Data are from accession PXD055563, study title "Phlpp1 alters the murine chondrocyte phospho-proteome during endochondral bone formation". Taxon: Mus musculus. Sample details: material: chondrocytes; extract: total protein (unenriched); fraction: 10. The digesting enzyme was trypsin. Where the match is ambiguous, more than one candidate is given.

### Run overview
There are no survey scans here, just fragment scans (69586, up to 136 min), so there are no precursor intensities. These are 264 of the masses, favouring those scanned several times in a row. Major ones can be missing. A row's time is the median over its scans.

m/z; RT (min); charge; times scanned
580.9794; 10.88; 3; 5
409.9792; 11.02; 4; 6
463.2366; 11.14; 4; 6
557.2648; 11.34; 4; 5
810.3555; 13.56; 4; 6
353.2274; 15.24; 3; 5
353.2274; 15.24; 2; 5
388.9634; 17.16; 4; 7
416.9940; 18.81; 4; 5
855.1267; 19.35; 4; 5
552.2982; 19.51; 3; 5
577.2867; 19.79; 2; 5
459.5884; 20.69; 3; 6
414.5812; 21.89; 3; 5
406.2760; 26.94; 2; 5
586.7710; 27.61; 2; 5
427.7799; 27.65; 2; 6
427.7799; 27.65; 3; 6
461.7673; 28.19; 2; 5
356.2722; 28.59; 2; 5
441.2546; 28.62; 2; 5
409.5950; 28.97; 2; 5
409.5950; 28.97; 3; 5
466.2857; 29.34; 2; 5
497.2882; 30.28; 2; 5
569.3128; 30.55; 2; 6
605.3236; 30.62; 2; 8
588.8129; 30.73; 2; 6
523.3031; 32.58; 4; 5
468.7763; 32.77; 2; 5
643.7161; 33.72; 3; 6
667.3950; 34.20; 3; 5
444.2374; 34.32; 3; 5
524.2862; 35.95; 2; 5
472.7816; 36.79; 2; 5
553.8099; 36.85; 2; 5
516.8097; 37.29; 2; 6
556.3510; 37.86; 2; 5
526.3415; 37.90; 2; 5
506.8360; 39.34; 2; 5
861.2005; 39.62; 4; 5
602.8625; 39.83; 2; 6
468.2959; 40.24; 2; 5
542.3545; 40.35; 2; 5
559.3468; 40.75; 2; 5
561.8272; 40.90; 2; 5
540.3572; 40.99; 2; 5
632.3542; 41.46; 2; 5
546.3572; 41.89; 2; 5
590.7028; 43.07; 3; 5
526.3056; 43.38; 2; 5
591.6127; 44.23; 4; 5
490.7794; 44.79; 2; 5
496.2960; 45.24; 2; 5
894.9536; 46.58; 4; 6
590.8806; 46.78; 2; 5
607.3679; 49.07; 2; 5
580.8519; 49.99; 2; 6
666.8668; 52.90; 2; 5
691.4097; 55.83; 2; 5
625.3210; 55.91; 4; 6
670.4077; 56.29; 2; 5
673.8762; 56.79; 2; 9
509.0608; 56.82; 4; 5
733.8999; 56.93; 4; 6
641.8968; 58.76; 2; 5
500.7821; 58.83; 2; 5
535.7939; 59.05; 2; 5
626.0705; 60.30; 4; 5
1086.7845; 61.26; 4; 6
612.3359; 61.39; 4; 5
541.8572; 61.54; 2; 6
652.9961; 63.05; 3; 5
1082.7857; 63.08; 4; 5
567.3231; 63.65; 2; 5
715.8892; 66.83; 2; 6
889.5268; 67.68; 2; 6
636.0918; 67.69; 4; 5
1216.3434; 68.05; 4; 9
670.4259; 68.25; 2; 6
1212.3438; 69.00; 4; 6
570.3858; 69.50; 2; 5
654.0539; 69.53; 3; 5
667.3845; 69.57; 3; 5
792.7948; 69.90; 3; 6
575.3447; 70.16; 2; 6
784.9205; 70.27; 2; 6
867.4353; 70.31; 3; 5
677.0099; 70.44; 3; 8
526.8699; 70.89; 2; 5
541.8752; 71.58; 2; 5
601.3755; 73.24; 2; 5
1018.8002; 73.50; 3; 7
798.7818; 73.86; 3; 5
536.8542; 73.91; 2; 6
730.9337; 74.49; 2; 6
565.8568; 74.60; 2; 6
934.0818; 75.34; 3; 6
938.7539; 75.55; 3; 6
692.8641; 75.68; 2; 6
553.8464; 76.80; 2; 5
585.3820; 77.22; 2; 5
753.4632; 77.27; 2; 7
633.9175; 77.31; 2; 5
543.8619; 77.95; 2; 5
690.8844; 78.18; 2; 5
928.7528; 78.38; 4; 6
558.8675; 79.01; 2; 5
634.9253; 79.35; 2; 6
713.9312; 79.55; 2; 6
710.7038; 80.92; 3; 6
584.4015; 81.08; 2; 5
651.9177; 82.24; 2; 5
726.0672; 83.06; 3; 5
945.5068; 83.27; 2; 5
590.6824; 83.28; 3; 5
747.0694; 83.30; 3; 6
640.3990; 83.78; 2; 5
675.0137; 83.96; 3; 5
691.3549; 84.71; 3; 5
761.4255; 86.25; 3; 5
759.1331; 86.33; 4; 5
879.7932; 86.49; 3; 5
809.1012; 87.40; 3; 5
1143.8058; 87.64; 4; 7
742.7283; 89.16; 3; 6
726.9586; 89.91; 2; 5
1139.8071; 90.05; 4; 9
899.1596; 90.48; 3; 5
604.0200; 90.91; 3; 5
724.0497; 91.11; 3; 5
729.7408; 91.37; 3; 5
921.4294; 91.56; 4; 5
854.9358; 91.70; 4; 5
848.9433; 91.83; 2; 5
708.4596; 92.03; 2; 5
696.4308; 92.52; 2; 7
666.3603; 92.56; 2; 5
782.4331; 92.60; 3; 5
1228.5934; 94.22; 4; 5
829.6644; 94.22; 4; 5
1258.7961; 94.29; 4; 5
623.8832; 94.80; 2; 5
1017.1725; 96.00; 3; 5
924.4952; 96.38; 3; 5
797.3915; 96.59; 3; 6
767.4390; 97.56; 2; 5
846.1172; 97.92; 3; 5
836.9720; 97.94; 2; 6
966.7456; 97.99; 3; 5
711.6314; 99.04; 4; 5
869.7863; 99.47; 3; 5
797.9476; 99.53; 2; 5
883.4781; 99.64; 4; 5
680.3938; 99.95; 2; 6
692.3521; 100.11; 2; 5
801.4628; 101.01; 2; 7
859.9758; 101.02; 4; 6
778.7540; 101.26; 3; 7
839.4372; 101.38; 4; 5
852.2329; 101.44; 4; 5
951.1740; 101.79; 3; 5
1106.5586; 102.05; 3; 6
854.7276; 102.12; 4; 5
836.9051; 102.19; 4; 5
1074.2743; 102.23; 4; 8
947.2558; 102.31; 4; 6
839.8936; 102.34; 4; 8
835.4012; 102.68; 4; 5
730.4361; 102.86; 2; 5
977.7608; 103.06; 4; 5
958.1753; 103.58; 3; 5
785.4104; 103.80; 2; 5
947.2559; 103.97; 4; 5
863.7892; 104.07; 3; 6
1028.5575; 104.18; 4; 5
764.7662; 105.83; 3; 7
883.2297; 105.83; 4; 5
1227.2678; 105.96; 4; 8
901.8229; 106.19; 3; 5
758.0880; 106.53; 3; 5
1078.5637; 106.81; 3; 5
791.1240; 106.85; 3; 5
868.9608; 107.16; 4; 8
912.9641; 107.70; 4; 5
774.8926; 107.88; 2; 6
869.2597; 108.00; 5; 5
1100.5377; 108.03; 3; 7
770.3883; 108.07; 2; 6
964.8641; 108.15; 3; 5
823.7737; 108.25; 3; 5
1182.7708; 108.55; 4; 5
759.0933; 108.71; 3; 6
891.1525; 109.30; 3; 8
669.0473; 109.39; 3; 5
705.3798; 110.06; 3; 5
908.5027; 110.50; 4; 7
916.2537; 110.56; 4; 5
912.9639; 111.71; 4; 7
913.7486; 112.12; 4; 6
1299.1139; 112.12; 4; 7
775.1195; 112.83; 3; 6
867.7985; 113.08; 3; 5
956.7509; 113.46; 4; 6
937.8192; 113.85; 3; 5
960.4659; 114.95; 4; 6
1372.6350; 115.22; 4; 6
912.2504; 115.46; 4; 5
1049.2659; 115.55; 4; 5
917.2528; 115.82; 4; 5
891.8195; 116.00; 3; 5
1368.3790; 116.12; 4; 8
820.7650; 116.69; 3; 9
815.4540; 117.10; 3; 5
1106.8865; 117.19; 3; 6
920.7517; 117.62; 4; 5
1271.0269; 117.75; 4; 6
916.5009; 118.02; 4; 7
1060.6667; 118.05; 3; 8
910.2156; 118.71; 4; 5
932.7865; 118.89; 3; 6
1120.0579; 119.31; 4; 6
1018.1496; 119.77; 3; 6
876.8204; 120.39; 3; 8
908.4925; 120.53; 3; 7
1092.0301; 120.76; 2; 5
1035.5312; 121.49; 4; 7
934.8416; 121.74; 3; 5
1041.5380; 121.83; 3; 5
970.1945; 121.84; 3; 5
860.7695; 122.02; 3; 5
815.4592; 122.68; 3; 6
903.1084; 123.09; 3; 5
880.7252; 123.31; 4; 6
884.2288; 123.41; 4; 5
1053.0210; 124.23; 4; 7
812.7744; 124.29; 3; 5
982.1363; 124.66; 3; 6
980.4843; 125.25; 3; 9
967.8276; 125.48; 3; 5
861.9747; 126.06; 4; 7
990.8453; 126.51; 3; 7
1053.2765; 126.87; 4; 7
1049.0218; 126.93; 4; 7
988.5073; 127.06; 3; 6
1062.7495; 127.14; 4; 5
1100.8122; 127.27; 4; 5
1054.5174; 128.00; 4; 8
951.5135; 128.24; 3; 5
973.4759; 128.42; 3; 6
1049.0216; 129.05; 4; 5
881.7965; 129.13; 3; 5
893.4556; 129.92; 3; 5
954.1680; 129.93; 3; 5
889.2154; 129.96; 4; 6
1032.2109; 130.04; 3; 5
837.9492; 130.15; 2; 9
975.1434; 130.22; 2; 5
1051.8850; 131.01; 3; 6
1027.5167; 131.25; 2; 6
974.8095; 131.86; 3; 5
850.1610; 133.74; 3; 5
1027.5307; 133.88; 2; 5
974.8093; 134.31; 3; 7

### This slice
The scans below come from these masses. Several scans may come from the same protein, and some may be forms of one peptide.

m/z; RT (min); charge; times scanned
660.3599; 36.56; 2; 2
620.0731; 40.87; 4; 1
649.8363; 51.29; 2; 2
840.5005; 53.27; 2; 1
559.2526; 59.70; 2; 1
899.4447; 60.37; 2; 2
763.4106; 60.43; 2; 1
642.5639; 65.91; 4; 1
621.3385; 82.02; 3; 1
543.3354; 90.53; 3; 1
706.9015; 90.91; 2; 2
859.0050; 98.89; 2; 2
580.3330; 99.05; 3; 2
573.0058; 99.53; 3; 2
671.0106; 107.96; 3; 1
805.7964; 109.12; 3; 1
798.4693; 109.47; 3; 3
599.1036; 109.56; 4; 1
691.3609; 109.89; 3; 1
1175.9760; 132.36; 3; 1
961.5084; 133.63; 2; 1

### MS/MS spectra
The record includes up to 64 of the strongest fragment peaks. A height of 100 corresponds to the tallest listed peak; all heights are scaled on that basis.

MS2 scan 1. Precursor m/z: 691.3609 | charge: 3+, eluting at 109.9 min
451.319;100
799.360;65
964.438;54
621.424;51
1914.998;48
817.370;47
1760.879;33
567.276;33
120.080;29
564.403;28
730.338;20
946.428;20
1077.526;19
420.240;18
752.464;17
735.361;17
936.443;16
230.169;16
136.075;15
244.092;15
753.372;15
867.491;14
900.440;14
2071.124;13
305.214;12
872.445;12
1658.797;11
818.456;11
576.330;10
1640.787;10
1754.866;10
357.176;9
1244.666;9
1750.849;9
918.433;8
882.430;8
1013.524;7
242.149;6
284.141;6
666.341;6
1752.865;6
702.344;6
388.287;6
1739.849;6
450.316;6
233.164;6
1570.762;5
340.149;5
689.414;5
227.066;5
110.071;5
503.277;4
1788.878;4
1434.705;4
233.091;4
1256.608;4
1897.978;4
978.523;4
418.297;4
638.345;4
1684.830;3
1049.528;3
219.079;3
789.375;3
Proposed sequence: [+304.2071]-DM[+15.9949]YSFLQDMGLK[+304.2071]
Confidence: firm, 99%
Not ruled out: nothing close
Protein: Alpha-2-macroglobulin (A2M, Q7SIH1, Bos taurus), a common contaminant
Peak annotations:
120.080 → imm(F)
136.075 → imm(Y)
242.149 → int LQ
244.092 → int QD
305.214 → whole tag
357.176 → int LQD
420.240 → b1
451.319 → y1
503.277 → b2-CH4SO
564.403 → y2
567.276 → b2
621.424 → y3
666.341 → b3-CH4SO
702.344 → a3
730.338 → b3
752.464 → y4
753.372 → b4-CH4SO
789.375 → a4
799.360 → b4-H2O
817.370 → b4
867.491 → y5
900.440 → b5-CH4SO
936.443 → a5
946.428 → b5-H2O
964.438 → b5
978.523 → y6-NH3
1013.524 → b6-CH4SO
1049.528 → a6
1077.526 → b6
1256.608 → b8-CH4SO

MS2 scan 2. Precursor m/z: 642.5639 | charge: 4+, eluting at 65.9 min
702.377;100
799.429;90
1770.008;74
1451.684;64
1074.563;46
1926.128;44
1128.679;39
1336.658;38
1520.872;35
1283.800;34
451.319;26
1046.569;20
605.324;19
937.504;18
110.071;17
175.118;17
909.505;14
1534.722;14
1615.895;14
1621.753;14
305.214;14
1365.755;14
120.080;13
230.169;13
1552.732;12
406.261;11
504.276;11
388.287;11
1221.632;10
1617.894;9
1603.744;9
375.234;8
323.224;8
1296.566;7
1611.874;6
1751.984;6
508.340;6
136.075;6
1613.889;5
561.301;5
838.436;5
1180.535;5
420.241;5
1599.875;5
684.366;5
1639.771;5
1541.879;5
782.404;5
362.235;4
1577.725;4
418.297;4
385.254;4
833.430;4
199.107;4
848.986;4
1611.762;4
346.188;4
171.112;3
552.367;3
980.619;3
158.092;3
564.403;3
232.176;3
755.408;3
Proposed sequence: [+304.2071]-N[+0.9840]RDFVHFDDTSEPPTETVR
Confidence: firm, 99%
Not ruled out: nothing close
Protein: Alpha-2-macroglobulin (A2M, Q7SIH1, Bos taurus), a common contaminant
Peak annotations:
110.071 → imm(H)
120.080 → imm(F)
158.092 → y1-NH3
171.112 → int PT-CO
175.118 → y1
199.107 → int PT
305.214 → whole tag
346.188 → b3^2
375.234 → y3
420.241 → b1
504.276 → y4
605.324 → y5
684.366 → y6-H2O
702.377 → y6
782.404 → y7-NH3
799.429 → y7
838.436 → b4
909.505 → a5
937.504 → b5
1046.569 → a6
1074.563 → b6
1221.632 → b7
1336.658 → b8
1451.684 → b9
1534.722 → b10-H2O
1552.732 → b10
1611.762 → a11
1621.753 → b11-H2O
1639.771 → b11

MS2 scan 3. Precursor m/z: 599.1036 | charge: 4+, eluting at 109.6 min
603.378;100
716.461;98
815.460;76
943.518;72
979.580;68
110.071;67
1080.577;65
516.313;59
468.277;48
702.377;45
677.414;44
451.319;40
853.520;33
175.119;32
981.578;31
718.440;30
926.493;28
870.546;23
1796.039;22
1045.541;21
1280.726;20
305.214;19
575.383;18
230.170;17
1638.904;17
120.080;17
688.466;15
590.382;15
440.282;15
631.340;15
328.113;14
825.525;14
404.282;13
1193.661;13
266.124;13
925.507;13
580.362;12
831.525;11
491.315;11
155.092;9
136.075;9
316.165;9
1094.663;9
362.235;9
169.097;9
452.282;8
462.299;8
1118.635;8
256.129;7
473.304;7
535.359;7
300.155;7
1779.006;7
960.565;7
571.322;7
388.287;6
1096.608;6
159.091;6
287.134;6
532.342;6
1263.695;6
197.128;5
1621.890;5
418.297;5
Proposed sequence: [+304.2071]-VSVQLEASPAFLAVPEK[+304.2071]
Confidence: firm, 99%
Not ruled out: nothing close
Protein: Alpha-2-macroglobulin (A2M, Q7SIH1, Bos taurus), a common contaminant
Peak annotations:
120.080 → imm(F)
256.129 → int ASP
305.214 → whole tag
316.165 → int PAF
404.282 → b1
451.319 → y1
473.304 → b2-H2O
491.315 → b2
580.362 → y2
590.382 → b3
677.414 → y3
718.440 → b4
831.525 → b5
960.565 → b6
1118.635 → b8
1796.039 → b15-H2O

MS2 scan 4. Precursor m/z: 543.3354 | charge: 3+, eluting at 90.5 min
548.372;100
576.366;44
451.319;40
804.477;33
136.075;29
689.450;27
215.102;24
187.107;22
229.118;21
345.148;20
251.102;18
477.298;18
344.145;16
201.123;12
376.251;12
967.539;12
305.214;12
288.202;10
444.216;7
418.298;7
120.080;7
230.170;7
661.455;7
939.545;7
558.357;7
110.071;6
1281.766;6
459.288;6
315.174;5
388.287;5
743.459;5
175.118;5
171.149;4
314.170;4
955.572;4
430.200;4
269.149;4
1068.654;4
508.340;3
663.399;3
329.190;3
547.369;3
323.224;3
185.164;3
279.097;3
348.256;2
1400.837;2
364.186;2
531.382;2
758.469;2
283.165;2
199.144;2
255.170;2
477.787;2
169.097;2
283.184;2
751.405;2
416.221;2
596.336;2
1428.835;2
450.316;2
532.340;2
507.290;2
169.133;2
Proposed sequence: [+304.2071]-ATVLN[+0.9840]YLPK[+304.2071]
Confidence: firm, 99%
Not ruled out: nothing close
Protein: Alpha-2-macroglobulin (A2M, Q7SIH1, Bos taurus), a common contaminant
Peak annotations:
136.075 → imm(Y)
201.123 → int TV
229.118 → int LN[+0.9840]
251.102 → int N[+0.9840]Y-CO
279.097 → int N[+0.9840]Y
305.214 → whole tag
348.256 → a1
376.251 → b1
451.319 → y1
459.288 → b2-H2O
477.298 → b2
548.372 → y2
558.357 → b3-H2O
576.366 → b3
661.455 → y3
689.450 → b4
804.477 → b5
939.545 → y5
967.539 → b6

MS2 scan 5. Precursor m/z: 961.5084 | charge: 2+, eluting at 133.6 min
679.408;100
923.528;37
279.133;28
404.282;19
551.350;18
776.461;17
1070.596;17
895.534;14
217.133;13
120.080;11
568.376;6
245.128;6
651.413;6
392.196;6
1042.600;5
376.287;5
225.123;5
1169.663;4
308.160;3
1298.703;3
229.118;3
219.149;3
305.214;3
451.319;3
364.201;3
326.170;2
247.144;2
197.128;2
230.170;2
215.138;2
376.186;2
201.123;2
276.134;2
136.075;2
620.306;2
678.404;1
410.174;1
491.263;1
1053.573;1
Proposed sequence: [+304.2071]-VFQPFFVELTMPY
Confidence: firm, 99%
Not ruled out: nothing close
Protein: Alpha-2-macroglobulin (A2M, Q7SIH1, Bos taurus), a common contaminant
Peak annotations:
120.080 → imm(F)
136.075 → imm(Y)
197.128 → int LT-H2O
201.123 → int VE-CO
215.138 → int LT
217.133 → int PF-CO
219.149 → int FV-CO
229.118 → int VE
245.128 → int PF
247.144 → int FV
276.134 → int FQ
279.133 → y2
305.214 → whole tag
376.186 → int FVE
376.287 → a1
392.196 → int PFF
404.282 → b1
410.174 → y3
491.263 → int PFFV
551.350 → b2
620.306 → int PFFVE
651.413 → a3
679.408 → b3
776.461 → b4
895.534 → a5
923.528 → b5
1042.600 → a6
1053.573 → b6-NH3
1070.596 → b6
1169.663 → b7
1298.703 → b8

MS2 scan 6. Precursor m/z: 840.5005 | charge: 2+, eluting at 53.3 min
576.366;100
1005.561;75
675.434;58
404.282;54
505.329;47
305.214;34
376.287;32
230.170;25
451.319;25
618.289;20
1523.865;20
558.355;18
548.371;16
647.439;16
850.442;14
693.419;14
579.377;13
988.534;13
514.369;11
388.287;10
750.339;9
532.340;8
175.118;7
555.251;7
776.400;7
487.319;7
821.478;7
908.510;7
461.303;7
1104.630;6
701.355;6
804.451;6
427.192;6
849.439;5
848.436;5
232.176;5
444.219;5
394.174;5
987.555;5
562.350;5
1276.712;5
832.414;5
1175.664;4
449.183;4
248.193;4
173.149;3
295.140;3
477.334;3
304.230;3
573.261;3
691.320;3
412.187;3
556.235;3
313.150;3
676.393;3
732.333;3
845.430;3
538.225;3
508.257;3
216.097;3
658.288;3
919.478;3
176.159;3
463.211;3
Proposed sequence: [+304.2071]-VTAVPSQNQK[+304.2071]
Confidence: firm, 99%
Not ruled out: nothing close
Protein: Transmembrane protein 214 (Tmem214, Q8BM55)
Peak annotations:
216.097 → int SQ
295.140 → int PSQ-H2O
305.214 → whole tag
313.150 → int PSQ
376.287 → a1
404.282 → b1
427.192 → int PSQN
451.319 → y1
477.334 → a2
487.319 → b2-H2O
505.329 → b2
548.371 → a3
555.251 → int PSQNQ
558.355 → b3-H2O
562.350 → y2-NH3
576.366 → b3
579.377 → y2
647.439 → a4
675.434 → b4
676.393 → y3-NH3
693.419 → y3
804.451 → y4-NH3
821.478 → y4
908.510 → y5
987.555 → y6-H2O
988.534 → y6-NH3
1005.561 → y6
1104.630 → y7
1175.664 → y8
1276.712 → y9

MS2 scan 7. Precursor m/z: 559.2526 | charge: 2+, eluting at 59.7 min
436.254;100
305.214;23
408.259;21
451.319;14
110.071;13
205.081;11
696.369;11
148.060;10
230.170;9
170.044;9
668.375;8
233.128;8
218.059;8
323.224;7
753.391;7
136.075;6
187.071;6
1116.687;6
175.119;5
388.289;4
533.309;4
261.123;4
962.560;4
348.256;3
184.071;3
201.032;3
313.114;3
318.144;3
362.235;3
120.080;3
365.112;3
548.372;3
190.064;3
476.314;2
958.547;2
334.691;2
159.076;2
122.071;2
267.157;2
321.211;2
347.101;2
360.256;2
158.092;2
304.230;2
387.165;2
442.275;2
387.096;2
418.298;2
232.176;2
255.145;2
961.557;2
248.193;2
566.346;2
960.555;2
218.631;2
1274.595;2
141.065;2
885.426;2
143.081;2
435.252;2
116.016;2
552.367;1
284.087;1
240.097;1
Proposed sequence: [+304.2071]-MPYGC[+57.0215]GE
Confidence: firm, 98%
Not ruled out: nothing close
Protein: Alpha-2-macroglobulin (A2M, Q7SIH1, Bos taurus) (or a close relative), a common contaminant
Peak annotations:
136.075 → imm(Y)
148.060 → y1
187.071 → y2-H2O
190.064 → int GC[+57.0215]-CO
205.081 → y2
218.059 → int GC[+57.0215]
233.128 → int PY-CO
261.123 → int PY
305.214 → whole tag
318.144 → int PYG
347.101 → y3-H2O
365.112 → y3
408.259 → a1
436.254 → b1
533.309 → b2
668.375 → a3
696.369 → b3
753.391 → b4

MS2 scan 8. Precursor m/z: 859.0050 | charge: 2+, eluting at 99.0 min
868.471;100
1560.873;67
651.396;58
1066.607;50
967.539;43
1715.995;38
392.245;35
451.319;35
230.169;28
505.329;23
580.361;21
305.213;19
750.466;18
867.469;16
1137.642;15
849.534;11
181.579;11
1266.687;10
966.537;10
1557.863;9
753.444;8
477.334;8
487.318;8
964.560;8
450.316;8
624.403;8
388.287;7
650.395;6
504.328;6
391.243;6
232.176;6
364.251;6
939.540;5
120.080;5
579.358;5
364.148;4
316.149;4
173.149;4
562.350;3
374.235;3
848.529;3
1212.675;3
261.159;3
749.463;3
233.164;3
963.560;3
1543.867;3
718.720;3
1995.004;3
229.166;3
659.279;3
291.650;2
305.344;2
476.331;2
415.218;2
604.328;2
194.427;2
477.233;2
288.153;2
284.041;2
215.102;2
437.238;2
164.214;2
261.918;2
Proposed sequence: [+304.2071]-SLFTDVVAEK[+304.2071]
Confidence: firm, 99%
Not ruled out: nothing close
Protein: Alpha-2-macroglobulin (A2M, Q7SIH1, Bos taurus), a common contaminant
Peak annotations:
120.080 → imm(F)
215.102 → int DV
233.164 → int LF-CO
261.159 → int LF
305.213 → whole tag
316.149 → int TDV
364.148 → int FTD
364.251 → a1
392.245 → b1
415.218 → int TDVV
451.319 → y1
477.233 → int LFTD
477.334 → a2
487.318 → b2-H2O
505.329 → b2
562.350 → y2-H2O
580.361 → y2
624.403 → a3
651.396 → y3
750.466 → y4
753.444 → b4
849.534 → y5
868.471 → b5
939.540 → a6
964.560 → y6
967.539 → b6
1066.607 → b7
1137.642 → b8
1212.675 → y8
1266.687 → b9

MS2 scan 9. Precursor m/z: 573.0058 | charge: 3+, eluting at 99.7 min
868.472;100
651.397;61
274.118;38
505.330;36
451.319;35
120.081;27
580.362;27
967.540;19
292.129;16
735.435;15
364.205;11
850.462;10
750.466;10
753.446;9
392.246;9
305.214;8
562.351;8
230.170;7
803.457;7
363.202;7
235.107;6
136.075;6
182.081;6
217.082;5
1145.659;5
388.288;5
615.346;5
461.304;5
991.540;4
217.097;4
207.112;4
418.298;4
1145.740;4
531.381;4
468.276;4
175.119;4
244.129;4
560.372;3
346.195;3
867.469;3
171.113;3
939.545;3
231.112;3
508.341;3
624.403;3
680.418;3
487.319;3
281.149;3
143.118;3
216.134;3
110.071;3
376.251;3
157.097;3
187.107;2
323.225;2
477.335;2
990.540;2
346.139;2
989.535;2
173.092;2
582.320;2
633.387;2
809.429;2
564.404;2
The same neutral mass as scan 8, at another charge. The peaks in common include scan 8's b2, b4, b5, b6, y1, y2, y3 and y4.
Proposed sequence: [+304.2071]-SLFTDVVAEK[+304.2071]
Confidence: firm, 99%
Not ruled out: nothing close
Protein: Alpha-2-macroglobulin (A2M, Q7SIH1, Bos taurus), a common contaminant
Peak annotations:
120.081 → imm(F)
143.118 → int VA-CO
171.113 → int VA
217.082 → int TD
305.214 → whole tag
392.246 → b1
451.319 → y1
477.335 → a2
487.319 → b2-H2O
505.330 → b2
562.351 → y2-H2O
580.362 → y2
624.403 → a3
633.387 → y3-H2O
651.397 → y3
735.435 → b4-H2O
750.466 → y4
753.446 → b4
850.462 → b5-H2O
868.472 → b5
939.545 → a6
967.540 → b6

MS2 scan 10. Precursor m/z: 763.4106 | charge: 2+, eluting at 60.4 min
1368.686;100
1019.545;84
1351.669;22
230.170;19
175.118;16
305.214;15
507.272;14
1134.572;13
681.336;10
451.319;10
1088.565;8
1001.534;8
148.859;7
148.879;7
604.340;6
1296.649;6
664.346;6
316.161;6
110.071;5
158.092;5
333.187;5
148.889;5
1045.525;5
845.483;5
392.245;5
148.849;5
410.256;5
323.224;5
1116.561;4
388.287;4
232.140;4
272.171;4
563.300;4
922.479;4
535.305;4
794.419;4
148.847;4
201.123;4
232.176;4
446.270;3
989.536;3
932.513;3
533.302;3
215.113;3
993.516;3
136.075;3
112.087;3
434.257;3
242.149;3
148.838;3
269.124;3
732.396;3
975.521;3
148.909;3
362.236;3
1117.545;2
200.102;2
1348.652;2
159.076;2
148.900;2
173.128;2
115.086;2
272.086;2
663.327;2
Proposed sequence: [+304.2071]-SN[+0.9840]SSLQASLTGR
Confidence: firm, 99%
Not ruled out: nothing close
Protein: Transmembrane protein 214 (Tmem214, Q8BM55)
Peak annotations:
112.087 → imm(R-NH3)
158.092 → y1-NH3
159.076 → int AS
173.128 → int SL-CO
175.118 → y1
200.102 → int QA
201.123 → int SL
215.113 → y2-NH3
232.140 → y2
242.149 → int LQ
305.214 → whole tag
316.161 → y3-NH3
333.187 → y3
392.245 → b1
446.270 → y4
507.272 → b2
533.302 → y5
604.340 → y6
663.327 → b4-H2O
681.336 → b4
732.396 → y7
794.419 → b5
845.483 → y8
922.479 → b6
932.513 → y9
993.516 → b7
1001.534 → y10-H2O
1019.545 → y10
1116.561 → y11-H2O
1117.545 → y11-NH3
1134.572 → y11

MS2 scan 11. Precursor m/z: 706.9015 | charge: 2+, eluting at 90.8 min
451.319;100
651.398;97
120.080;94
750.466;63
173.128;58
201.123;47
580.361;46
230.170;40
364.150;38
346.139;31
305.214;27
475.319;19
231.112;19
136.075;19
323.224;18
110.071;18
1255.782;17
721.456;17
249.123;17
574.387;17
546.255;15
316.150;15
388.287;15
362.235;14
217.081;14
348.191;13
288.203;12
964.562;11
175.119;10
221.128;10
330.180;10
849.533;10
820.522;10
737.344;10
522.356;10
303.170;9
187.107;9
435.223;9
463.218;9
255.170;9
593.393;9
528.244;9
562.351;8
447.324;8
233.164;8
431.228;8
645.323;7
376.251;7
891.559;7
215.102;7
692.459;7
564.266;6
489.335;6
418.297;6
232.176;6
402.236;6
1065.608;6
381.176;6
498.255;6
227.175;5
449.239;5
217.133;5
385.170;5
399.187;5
Against scan 8, this peptide measures about 304.21 Da lighter. Shared peaks include that scan's y1, y2, y3, y4, y5 and y6. Moved by the same mass: that scan's b2 to 201.123, b4 to 449.239, b5 to 564.266.
Proposed sequence: SLFTDVVAEK[+304.2071]
Confidence: firm, 99%
Not ruled out: nothing close
Protein: Alpha-2-macroglobulin (A2M, Q7SIH1, Bos taurus), a common contaminant
Peak annotations:
120.080 → imm(F)
173.128 → a2
187.107 → int DV-CO
201.123 → b2
215.102 → int DV
217.081 → int TD
221.128 → int FT-CO
231.112 → int FT-H2O
249.123 → int FT
305.214 → whole tag
316.150 → int TDV
330.180 → b3-H2O
346.139 → int FTD-H2O
348.191 → b3
364.150 → int FTD
431.228 → b4-H2O
449.239 → b4
451.319 → y1
463.218 → int FTDV
546.255 → b5-H2O
562.351 → y2-H2O
564.266 → b5
580.361 → y2
645.323 → b6-H2O
651.398 → y3
750.466 → y4
849.533 → y5
964.562 → y6
1065.608 → y7

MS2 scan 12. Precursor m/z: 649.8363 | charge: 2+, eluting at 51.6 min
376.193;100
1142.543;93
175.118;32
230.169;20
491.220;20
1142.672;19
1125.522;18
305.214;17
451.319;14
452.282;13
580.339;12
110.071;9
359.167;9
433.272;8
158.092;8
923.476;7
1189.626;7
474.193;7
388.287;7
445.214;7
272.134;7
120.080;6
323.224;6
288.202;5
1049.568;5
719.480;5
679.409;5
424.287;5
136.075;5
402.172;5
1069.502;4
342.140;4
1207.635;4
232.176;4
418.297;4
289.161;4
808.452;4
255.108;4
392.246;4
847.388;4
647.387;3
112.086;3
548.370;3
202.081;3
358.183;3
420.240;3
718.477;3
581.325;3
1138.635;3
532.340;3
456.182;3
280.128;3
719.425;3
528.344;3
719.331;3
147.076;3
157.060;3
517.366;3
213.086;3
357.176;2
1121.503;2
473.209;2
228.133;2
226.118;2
Proposed sequence: [+304.2071]-FQVEN[+0.9840]SNR
Confidence: firm, 99%
Not ruled out: nothing close
Protein: Alpha-2-macroglobulin (A2M, Q7SIH1, Bos taurus), a common contaminant
Peak annotations:
112.086 → imm(R-NH3)
120.080 → imm(F)
158.092 → y1-NH3
175.118 → y1
202.081 → int SN
228.133 → int QV
272.134 → y2-NH3
289.161 → y2
305.214 → whole tag
357.176 → int QVE
358.183 → y3-H2O
359.167 → y3-NH3
376.193 → y3
424.287 → a1
452.282 → b1
473.209 → y4-H2O
474.193 → y4-NH3
491.220 → y4
580.339 → b2
679.409 → b3
719.331 → y6
808.452 → b4
847.388 → y7
923.476 → b5

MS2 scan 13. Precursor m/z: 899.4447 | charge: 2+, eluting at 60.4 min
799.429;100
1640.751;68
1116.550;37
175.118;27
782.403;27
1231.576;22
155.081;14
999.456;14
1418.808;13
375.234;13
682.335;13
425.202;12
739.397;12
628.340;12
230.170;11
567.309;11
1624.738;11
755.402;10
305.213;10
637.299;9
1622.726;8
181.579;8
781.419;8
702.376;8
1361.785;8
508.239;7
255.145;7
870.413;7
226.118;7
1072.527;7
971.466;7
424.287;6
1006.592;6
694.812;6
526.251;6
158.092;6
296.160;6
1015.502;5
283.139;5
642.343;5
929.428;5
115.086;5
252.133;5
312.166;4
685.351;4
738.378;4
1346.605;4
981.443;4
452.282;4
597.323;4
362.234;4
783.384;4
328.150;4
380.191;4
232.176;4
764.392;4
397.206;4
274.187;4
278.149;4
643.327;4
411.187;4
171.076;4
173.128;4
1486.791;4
Against scan 2, the neutral mass is about 769.35 Da lighter. The peaks in common include scan 2's y1, y3, y6 and y7. Shifted by that mass: scan 2's b7 to 452.282 (b1 here), b8 to 567.309 (b2 here), b9 to 682.335 (b3 here), b10 to 783.384 (b4 here), b11 to 870.413 (b5 here).
Proposed sequence: [+304.2071]-FDDTSEPPTETVR
Confidence: firm, 99%
Not ruled out: nothing close
Protein: Alpha-2-macroglobulin (A2M, Q7SIH1, Bos taurus), a common contaminant
Peak annotations:
158.092 → y1-NH3
175.118 → y1
274.187 → y2
278.149 → int PPT-H2O
296.160 → int PPT
305.213 → whole tag
328.150 → int PTE
375.234 → y3
411.187 → int SEPP
424.287 → a1
425.202 → int EPPT
452.282 → b1
526.251 → int PPTET
567.309 → b2
682.335 → b3
685.351 → y6-NH3
702.376 → y6
781.419 → y7-H2O
782.403 → y7-NH3
783.384 → b4
799.429 → y7
870.413 → b5
971.466 → a6
981.443 → b6-H2O
999.456 → b6
1015.502 → y9
1116.550 → y10
1231.576 → y11
1346.605 → y12

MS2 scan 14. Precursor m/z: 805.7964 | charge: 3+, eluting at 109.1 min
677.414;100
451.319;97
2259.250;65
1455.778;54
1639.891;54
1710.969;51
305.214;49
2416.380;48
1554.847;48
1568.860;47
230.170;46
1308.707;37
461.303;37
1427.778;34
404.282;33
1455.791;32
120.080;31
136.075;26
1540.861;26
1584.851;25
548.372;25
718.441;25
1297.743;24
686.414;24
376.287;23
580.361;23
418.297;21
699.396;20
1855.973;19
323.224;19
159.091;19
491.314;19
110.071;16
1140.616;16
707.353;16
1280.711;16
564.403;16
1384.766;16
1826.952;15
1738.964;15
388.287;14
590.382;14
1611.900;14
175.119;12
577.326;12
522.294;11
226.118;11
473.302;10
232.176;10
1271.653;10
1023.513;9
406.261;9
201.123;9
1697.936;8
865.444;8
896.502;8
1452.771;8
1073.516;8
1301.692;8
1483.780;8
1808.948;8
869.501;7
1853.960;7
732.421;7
Proposed sequence: unidentified

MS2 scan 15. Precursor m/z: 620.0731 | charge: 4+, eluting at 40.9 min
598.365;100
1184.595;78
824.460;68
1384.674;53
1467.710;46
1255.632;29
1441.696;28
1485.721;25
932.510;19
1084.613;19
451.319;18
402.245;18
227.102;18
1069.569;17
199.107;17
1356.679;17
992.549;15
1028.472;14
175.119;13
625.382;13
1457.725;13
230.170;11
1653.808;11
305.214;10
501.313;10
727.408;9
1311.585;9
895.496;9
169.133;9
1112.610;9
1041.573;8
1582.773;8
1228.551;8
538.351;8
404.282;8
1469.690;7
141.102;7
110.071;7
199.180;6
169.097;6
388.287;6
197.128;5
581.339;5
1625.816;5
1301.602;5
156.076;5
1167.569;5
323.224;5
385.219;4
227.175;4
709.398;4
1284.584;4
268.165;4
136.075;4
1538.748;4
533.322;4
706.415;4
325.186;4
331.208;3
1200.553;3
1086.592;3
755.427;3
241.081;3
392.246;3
Proposed sequence: [+304.2071]-SSARPEHDAETPAPEPVAGVR
Confidence: firm, 99%
Not ruled out: nothing close
Protein: Phosphatidylinositol glycan anchor biosynthesis, class G (Pigg, D3Z3Y1)
Peak annotations:
110.071 → imm(H)
141.102 → int PA-CO
169.097 → int PA
169.133 → int PV-CO
175.119 → y1
197.128 → int PV
199.107 → int TP
227.102 → int PE
268.165 → int PVA
305.214 → whole tag
325.186 → int PVAG
331.208 → y3
385.219 → y4-NH3
392.246 → b1
402.245 → y4
501.313 → y5
581.339 → y6-NH3
598.365 → y6
706.415 → b4
709.398 → y7-H2O
727.408 → y7
824.460 → y8
895.496 → y9
932.510 → b6
992.549 → y10
1041.573 → a7
1069.569 → b7
1167.569 → b8-NH3
1184.595 → b8
1255.632 → b9
1356.679 → a10
1384.674 → b10
1457.725 → a11
1467.710 → b11-H2O
1485.721 → b11
1582.773 → b12
1625.816 → a13
1653.808 → b13

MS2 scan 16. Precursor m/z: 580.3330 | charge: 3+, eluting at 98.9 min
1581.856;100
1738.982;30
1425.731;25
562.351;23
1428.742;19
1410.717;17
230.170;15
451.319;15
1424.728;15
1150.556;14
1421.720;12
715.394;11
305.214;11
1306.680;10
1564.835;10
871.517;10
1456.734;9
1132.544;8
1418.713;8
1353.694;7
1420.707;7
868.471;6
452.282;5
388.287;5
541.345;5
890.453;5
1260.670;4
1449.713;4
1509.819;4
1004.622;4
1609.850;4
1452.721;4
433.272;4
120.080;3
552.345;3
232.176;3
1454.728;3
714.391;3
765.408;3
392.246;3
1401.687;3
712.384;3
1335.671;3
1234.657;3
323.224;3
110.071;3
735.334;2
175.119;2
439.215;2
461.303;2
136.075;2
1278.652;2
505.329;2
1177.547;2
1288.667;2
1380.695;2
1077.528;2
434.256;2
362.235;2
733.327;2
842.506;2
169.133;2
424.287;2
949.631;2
Proposed sequence: [+304.2071]-SLFTDVVAEK[+304.2071] with a sodium ion in place of a proton (+21.982 Da); the site is not settled
Confidence: speculative, 25%
Not ruled out: none of these (fair, 75%)
Protein: Alpha-2-macroglobulin (A2M, Q7SIH1, Bos taurus), a common contaminant, if the peptide is right
Peak annotations:
120.080 → imm(F)
305.214 → whole tag
392.246 → b1
451.319 → y1
505.329 → b2
868.471 → b5
871.517 → y5
1234.657 → y8
1260.670 → a9
1288.667 → b9
1738.982 → precursor

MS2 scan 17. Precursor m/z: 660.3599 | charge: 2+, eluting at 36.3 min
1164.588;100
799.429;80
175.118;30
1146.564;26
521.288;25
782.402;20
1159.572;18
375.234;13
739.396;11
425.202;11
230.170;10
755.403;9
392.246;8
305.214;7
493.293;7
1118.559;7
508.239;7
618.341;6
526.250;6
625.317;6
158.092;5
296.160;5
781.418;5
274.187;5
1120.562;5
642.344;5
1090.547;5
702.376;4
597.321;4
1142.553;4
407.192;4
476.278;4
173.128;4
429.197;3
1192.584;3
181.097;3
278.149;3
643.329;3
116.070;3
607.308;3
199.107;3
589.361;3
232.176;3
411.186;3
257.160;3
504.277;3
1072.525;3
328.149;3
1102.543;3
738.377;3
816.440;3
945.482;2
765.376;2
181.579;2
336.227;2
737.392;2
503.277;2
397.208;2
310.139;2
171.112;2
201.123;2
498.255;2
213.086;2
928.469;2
Against scan 13, this peptide measures about 478.17 Da lighter. Recurring here: scan 13's y1, y2, y3, y6 and y7. Moved by the same mass: that scan's b5 to 392.246 (b1 here), b6 to 521.288 (b2 here).
Proposed sequence: [+304.2071]-SEPPTETVR
Confidence: firm, 99%
Not ruled out: nothing close
Protein: Alpha-2-macroglobulin (A2M, Q7SIH1, Bos taurus), a common contaminant
Peak annotations:
158.092 → y1-NH3
171.112 → int PT-CO
173.128 → int TV-CO
175.118 → y1
181.097 → int PT-H2O
199.107 → int PT
201.123 → int TV
257.160 → y2-NH3
274.187 → y2
278.149 → int PPT-H2O
296.160 → int PPT
305.214 → whole tag
310.139 → int PTE-H2O
328.149 → int PTE
375.234 → y3
392.246 → b1
425.202 → int EPPT
429.197 → int PTET
493.293 → a2
503.277 → b2-H2O
504.277 → y4
521.288 → b2
526.250 → int PPTET
618.341 → b3
625.317 → int PPTETV
702.376 → y6
781.418 → y7-H2O
782.402 → y7-NH3
799.429 → y7
816.440 → b5
928.469 → y8
945.482 → b6

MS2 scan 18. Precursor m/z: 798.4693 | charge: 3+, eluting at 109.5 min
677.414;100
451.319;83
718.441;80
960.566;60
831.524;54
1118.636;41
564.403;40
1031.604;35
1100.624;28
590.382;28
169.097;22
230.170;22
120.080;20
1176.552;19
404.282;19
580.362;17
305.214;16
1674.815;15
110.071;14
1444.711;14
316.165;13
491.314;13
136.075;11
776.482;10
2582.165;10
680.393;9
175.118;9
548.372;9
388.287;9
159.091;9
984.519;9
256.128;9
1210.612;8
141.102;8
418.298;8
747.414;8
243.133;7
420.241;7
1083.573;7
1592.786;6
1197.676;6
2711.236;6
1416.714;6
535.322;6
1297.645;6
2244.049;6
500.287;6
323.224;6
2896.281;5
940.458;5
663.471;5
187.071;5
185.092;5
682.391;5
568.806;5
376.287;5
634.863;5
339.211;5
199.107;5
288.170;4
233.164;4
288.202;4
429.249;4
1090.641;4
Same neutral mass as scan 3, at another charge and at about the same time. Shared peaks include scan 3's b3, b4, b5, b6, b8, y1, y2 and y3.
Proposed sequence: [+304.2071]-VSVQLEASPAFLAVPEK[+304.2071]
Confidence: firm, 99%
Not ruled out: nothing close
Protein: Alpha-2-macroglobulin (A2M, Q7SIH1, Bos taurus), a common contaminant
Peak annotations:
120.080 → imm(F)
141.102 → int PA-CO
169.097 → int PA
185.092 → int SP
243.133 → int LE
256.128 → int ASP
305.214 → whole tag
316.165 → int PAF
339.211 → y3^2
376.287 → a1
404.282 → b1
429.249 → int PAFL
451.319 → y1
491.314 → b2
500.287 → int PAFLA
580.362 → y2
590.382 → b3
677.414 → y3
718.441 → b4
776.482 → y4
831.524 → b5
960.566 → b6
1031.604 → b7
1090.641 → y7-NH3
1100.624 → b8-H2O
1118.636 → b8
1197.676 → b9-H2O

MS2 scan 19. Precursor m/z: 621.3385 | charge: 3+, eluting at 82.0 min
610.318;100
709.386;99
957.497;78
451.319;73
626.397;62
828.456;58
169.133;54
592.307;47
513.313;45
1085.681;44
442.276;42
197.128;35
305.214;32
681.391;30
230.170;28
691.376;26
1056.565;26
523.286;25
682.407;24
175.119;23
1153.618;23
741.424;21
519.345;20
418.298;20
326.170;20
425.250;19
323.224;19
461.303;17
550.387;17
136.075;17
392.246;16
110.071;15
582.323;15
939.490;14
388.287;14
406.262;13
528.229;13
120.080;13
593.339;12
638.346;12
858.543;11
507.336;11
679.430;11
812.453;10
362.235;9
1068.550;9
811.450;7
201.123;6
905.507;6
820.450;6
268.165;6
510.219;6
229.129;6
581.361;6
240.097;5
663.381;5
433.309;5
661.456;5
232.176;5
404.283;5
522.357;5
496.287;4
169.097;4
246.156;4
Proposed sequence: [+304.2071]-SMSVPVESDIAPVAR
Confidence: firm, 99%
Not ruled out: nothing close
Protein: Alpha-2-macroglobulin (A2M, Q7SIH1, Bos taurus), a common contaminant
Peak annotations:
169.097 → int AP
169.133 → int VP-CO
175.119 → y1
197.128 → int VP
229.129 → y2-NH3
246.156 → y2
268.165 → int APV
305.214 → whole tag
326.170 → int PVE
392.246 → b1
425.250 → y4-NH3
442.276 → y4
496.287 → y5-NH3
513.313 → y5
523.286 → b2
528.229 → int PVESD
582.323 → a3
592.307 → b3-H2O
610.318 → b3
626.397 → y6
681.391 → a4
691.376 → b4-H2O
709.386 → b4
741.424 → y7
828.456 → y8
905.507 → b6
939.490 → y9-H2O
957.497 → y9
1056.565 → y10
1153.618 → y11

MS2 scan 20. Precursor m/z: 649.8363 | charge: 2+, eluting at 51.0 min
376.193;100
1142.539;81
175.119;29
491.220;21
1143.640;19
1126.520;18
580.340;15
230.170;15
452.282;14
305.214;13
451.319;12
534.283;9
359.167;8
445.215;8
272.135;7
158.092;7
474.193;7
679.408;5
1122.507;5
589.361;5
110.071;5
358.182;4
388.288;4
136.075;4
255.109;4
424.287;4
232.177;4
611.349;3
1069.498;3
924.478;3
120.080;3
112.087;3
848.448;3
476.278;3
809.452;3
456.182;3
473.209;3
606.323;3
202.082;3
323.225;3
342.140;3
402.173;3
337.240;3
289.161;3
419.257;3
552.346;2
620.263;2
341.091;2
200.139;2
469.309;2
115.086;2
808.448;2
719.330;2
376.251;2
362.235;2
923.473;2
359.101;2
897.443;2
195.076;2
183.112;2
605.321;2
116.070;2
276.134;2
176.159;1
Same precursor as scan 12. The peaks in common include that scan's b3, b4, b5, y1, y2, y3, y4 and y6.
Proposed sequence: [+304.2071]-FQVEN[+0.9840]SNR
Confidence: firm, 99%
Not ruled out: nothing close
Protein: Alpha-2-macroglobulin (A2M, Q7SIH1, Bos taurus), a common contaminant
Peak annotations:
112.087 → imm(R-NH3)
120.080 → imm(F)
158.092 → y1-NH3
175.119 → y1
202.082 → int SN
272.135 → y2-NH3
289.161 → y2
305.214 → whole tag
358.182 → y3-H2O
359.167 → y3-NH3
376.193 → y3
424.287 → a1
452.282 → b1
473.209 → y4-H2O
474.193 → y4-NH3
491.220 → y4
552.346 → a2
580.340 → b2
620.263 → y5
679.408 → b3
719.330 → y6
808.448 → b4
923.473 → b5

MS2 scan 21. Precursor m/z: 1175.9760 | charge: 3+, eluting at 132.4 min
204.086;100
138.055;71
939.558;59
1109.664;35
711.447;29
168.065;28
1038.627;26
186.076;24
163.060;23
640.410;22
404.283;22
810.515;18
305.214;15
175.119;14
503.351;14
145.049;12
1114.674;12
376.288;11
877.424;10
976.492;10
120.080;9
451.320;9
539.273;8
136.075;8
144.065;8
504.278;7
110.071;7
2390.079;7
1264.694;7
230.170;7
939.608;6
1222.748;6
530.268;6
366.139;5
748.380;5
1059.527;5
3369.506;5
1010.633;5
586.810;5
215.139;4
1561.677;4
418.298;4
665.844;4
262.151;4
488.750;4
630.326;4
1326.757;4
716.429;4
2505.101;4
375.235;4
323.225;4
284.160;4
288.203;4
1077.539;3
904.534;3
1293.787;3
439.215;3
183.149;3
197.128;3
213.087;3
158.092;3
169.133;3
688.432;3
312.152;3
Proposed sequence: [+304.2071]-GGVDDEVTLSAYITIALLEM[+15.9949]PLPVTHPVVR
Confidence: tentative, 60%
Not ruled out: none of these (tentative, 40%)
Protein: Alpha-2-macroglobulin (A2M, Q7SIH1, Bos taurus), a common contaminant, if the peptide is right
Peak annotations:
110.071 → imm(H)
136.075 → imm(Y)
158.092 → y1-NH3
175.119 → y1
305.214 → whole tag
748.380 → b5
877.424 → b6
904.534 → y8
976.492 → b7
1059.527 → b8-H2O
1077.539 → b8
1114.674 → y10
1326.757 → y12-CH4SO

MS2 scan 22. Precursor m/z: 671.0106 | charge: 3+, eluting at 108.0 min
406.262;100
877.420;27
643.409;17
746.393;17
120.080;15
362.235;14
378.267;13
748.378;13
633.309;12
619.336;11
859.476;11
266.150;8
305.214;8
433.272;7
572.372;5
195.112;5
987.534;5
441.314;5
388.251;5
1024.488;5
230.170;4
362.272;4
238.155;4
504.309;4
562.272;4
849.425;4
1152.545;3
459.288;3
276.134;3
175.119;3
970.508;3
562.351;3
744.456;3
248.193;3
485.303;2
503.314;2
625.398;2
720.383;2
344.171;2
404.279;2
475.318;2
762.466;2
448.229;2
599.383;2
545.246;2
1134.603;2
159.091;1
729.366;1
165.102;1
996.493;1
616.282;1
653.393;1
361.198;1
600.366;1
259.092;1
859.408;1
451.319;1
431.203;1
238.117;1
Proposed sequence: [+304.2071]-QADEEFQILANSWR
Confidence: firm, 99%
Not ruled out: nothing close
Protein: Dolichyl-diphosphooligosaccharide--protein glycosyltransferase subunit MAGT1 (Magt1, Q9CQY5)
Peak annotations:
120.080 → imm(F)
159.091 → imm(W)
175.119 → y1
305.214 → whole tag
344.171 → y2-NH3
361.198 → y2
431.203 → y3-NH3
433.272 → b1
448.229 → y3
504.309 → b2
545.246 → y4-NH3
562.272 → y4
616.282 → y5-NH3
619.336 → b3
633.309 → y5
720.383 → a4
729.366 → y6-NH3
746.393 → y6
748.378 → b4
849.425 → a5
859.408 → b5-H2O
859.476 → y7
877.420 → b5
970.508 → y8-NH3
987.534 → y8
996.493 → a6
1024.488 → b6
1134.603 → y9
1152.545 → b7

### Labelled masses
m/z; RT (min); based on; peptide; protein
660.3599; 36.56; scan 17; [+304.2071]-SEPPTETVR; A2M of Bos taurus, a contaminant
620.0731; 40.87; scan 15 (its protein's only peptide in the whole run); [+304.2071]-SSARPEHDAETPAPEPVAGVR; Pigg (rests on one peptide)
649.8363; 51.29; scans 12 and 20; [+304.2071]-FQVEN[+0.9840]SNR; A2M of Bos taurus, a contaminant
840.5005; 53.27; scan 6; [+304.2071]-VTAVPSQNQK[+304.2071]; Tmem214
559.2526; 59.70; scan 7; [+304.2071]-MPYGC[+57.0215]GE; A2M of Bos taurus (or a close relative), a contaminant
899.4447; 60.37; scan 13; [+304.2071]-FDDTSEPPTETVR; A2M of Bos taurus, a contaminant
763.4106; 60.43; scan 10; [+304.2071]-SN[+0.9840]SSLQASLTGR; Tmem214
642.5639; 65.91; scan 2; [+304.2071]-N[+0.9840]RDFVHFDDTSEPPTETVR; A2M of Bos taurus, a contaminant
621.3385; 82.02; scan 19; [+304.2071]-SMSVPVESDIAPVAR; A2M of Bos taurus, a contaminant
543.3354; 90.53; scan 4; [+304.2071]-ATVLN[+0.9840]YLPK[+304.2071]; A2M of Bos taurus, a contaminant
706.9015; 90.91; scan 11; SLFTDVVAEK[+304.2071]; A2M of Bos taurus, a contaminant
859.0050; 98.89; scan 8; [+304.2071]-SLFTDVVAEK[+304.2071]; A2M of Bos taurus, a contaminant
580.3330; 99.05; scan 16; [+304.2071]-SLFTDVVAEK[+304.2071], carrying a sodium ion in place of a proton (+21.982 Da) at an undetermined site (only a guess); A2M of Bos taurus, a contaminant, if the peptide is right
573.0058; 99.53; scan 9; [+304.2071]-SLFTDVVAEK[+304.2071]; A2M of Bos taurus, a contaminant
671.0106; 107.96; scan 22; [+304.2071]-QADEEFQILANSWR; Magt1
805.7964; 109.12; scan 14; not assigned; -
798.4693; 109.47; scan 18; [+304.2071]-VSVQLEASPAFLAVPEK[+304.2071]; A2M of Bos taurus, a contaminant
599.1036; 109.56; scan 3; [+304.2071]-VSVQLEASPAFLAVPEK[+304.2071]; A2M of Bos taurus, a contaminant
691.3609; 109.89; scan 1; [+304.2071]-DM[+15.9949]YSFLQDMGLK[+304.2071]; A2M of Bos taurus, a contaminant
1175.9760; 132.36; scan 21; [+304.2071]-GGVDDEVTLSAYITIALLEM[+15.9949]PLPVTHPVVR (uncertain); A2M of Bos taurus, a contaminant, if the peptide is right
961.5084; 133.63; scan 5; [+304.2071]-VFQPFFVELTMPY; A2M of Bos taurus, a contaminant

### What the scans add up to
- Scans 1, 2, 3, 4, 5, 7, 8, 9, 11, 12, 13, 17, 18, 19 and 20: 11 peptides of Alpha-2-macroglobulin (A2M, Q7SIH1, Bos taurus), a common contaminant. These scans cover residues 72-81, 525-539, 667-678, 716-734, 790-802, 814-822, 826-842, 1005-1011 and 1327-1334 of its 1510 residues. 1 of the peptides could also come from a close relative. Scans 16 and 21 may belong here too.
- Scans 6 and 10: 2 peptides of Transmembrane protein 214 (Tmem214, Q8BM55). These scans cover residues 95-104 and 503-514 of its 687 residues.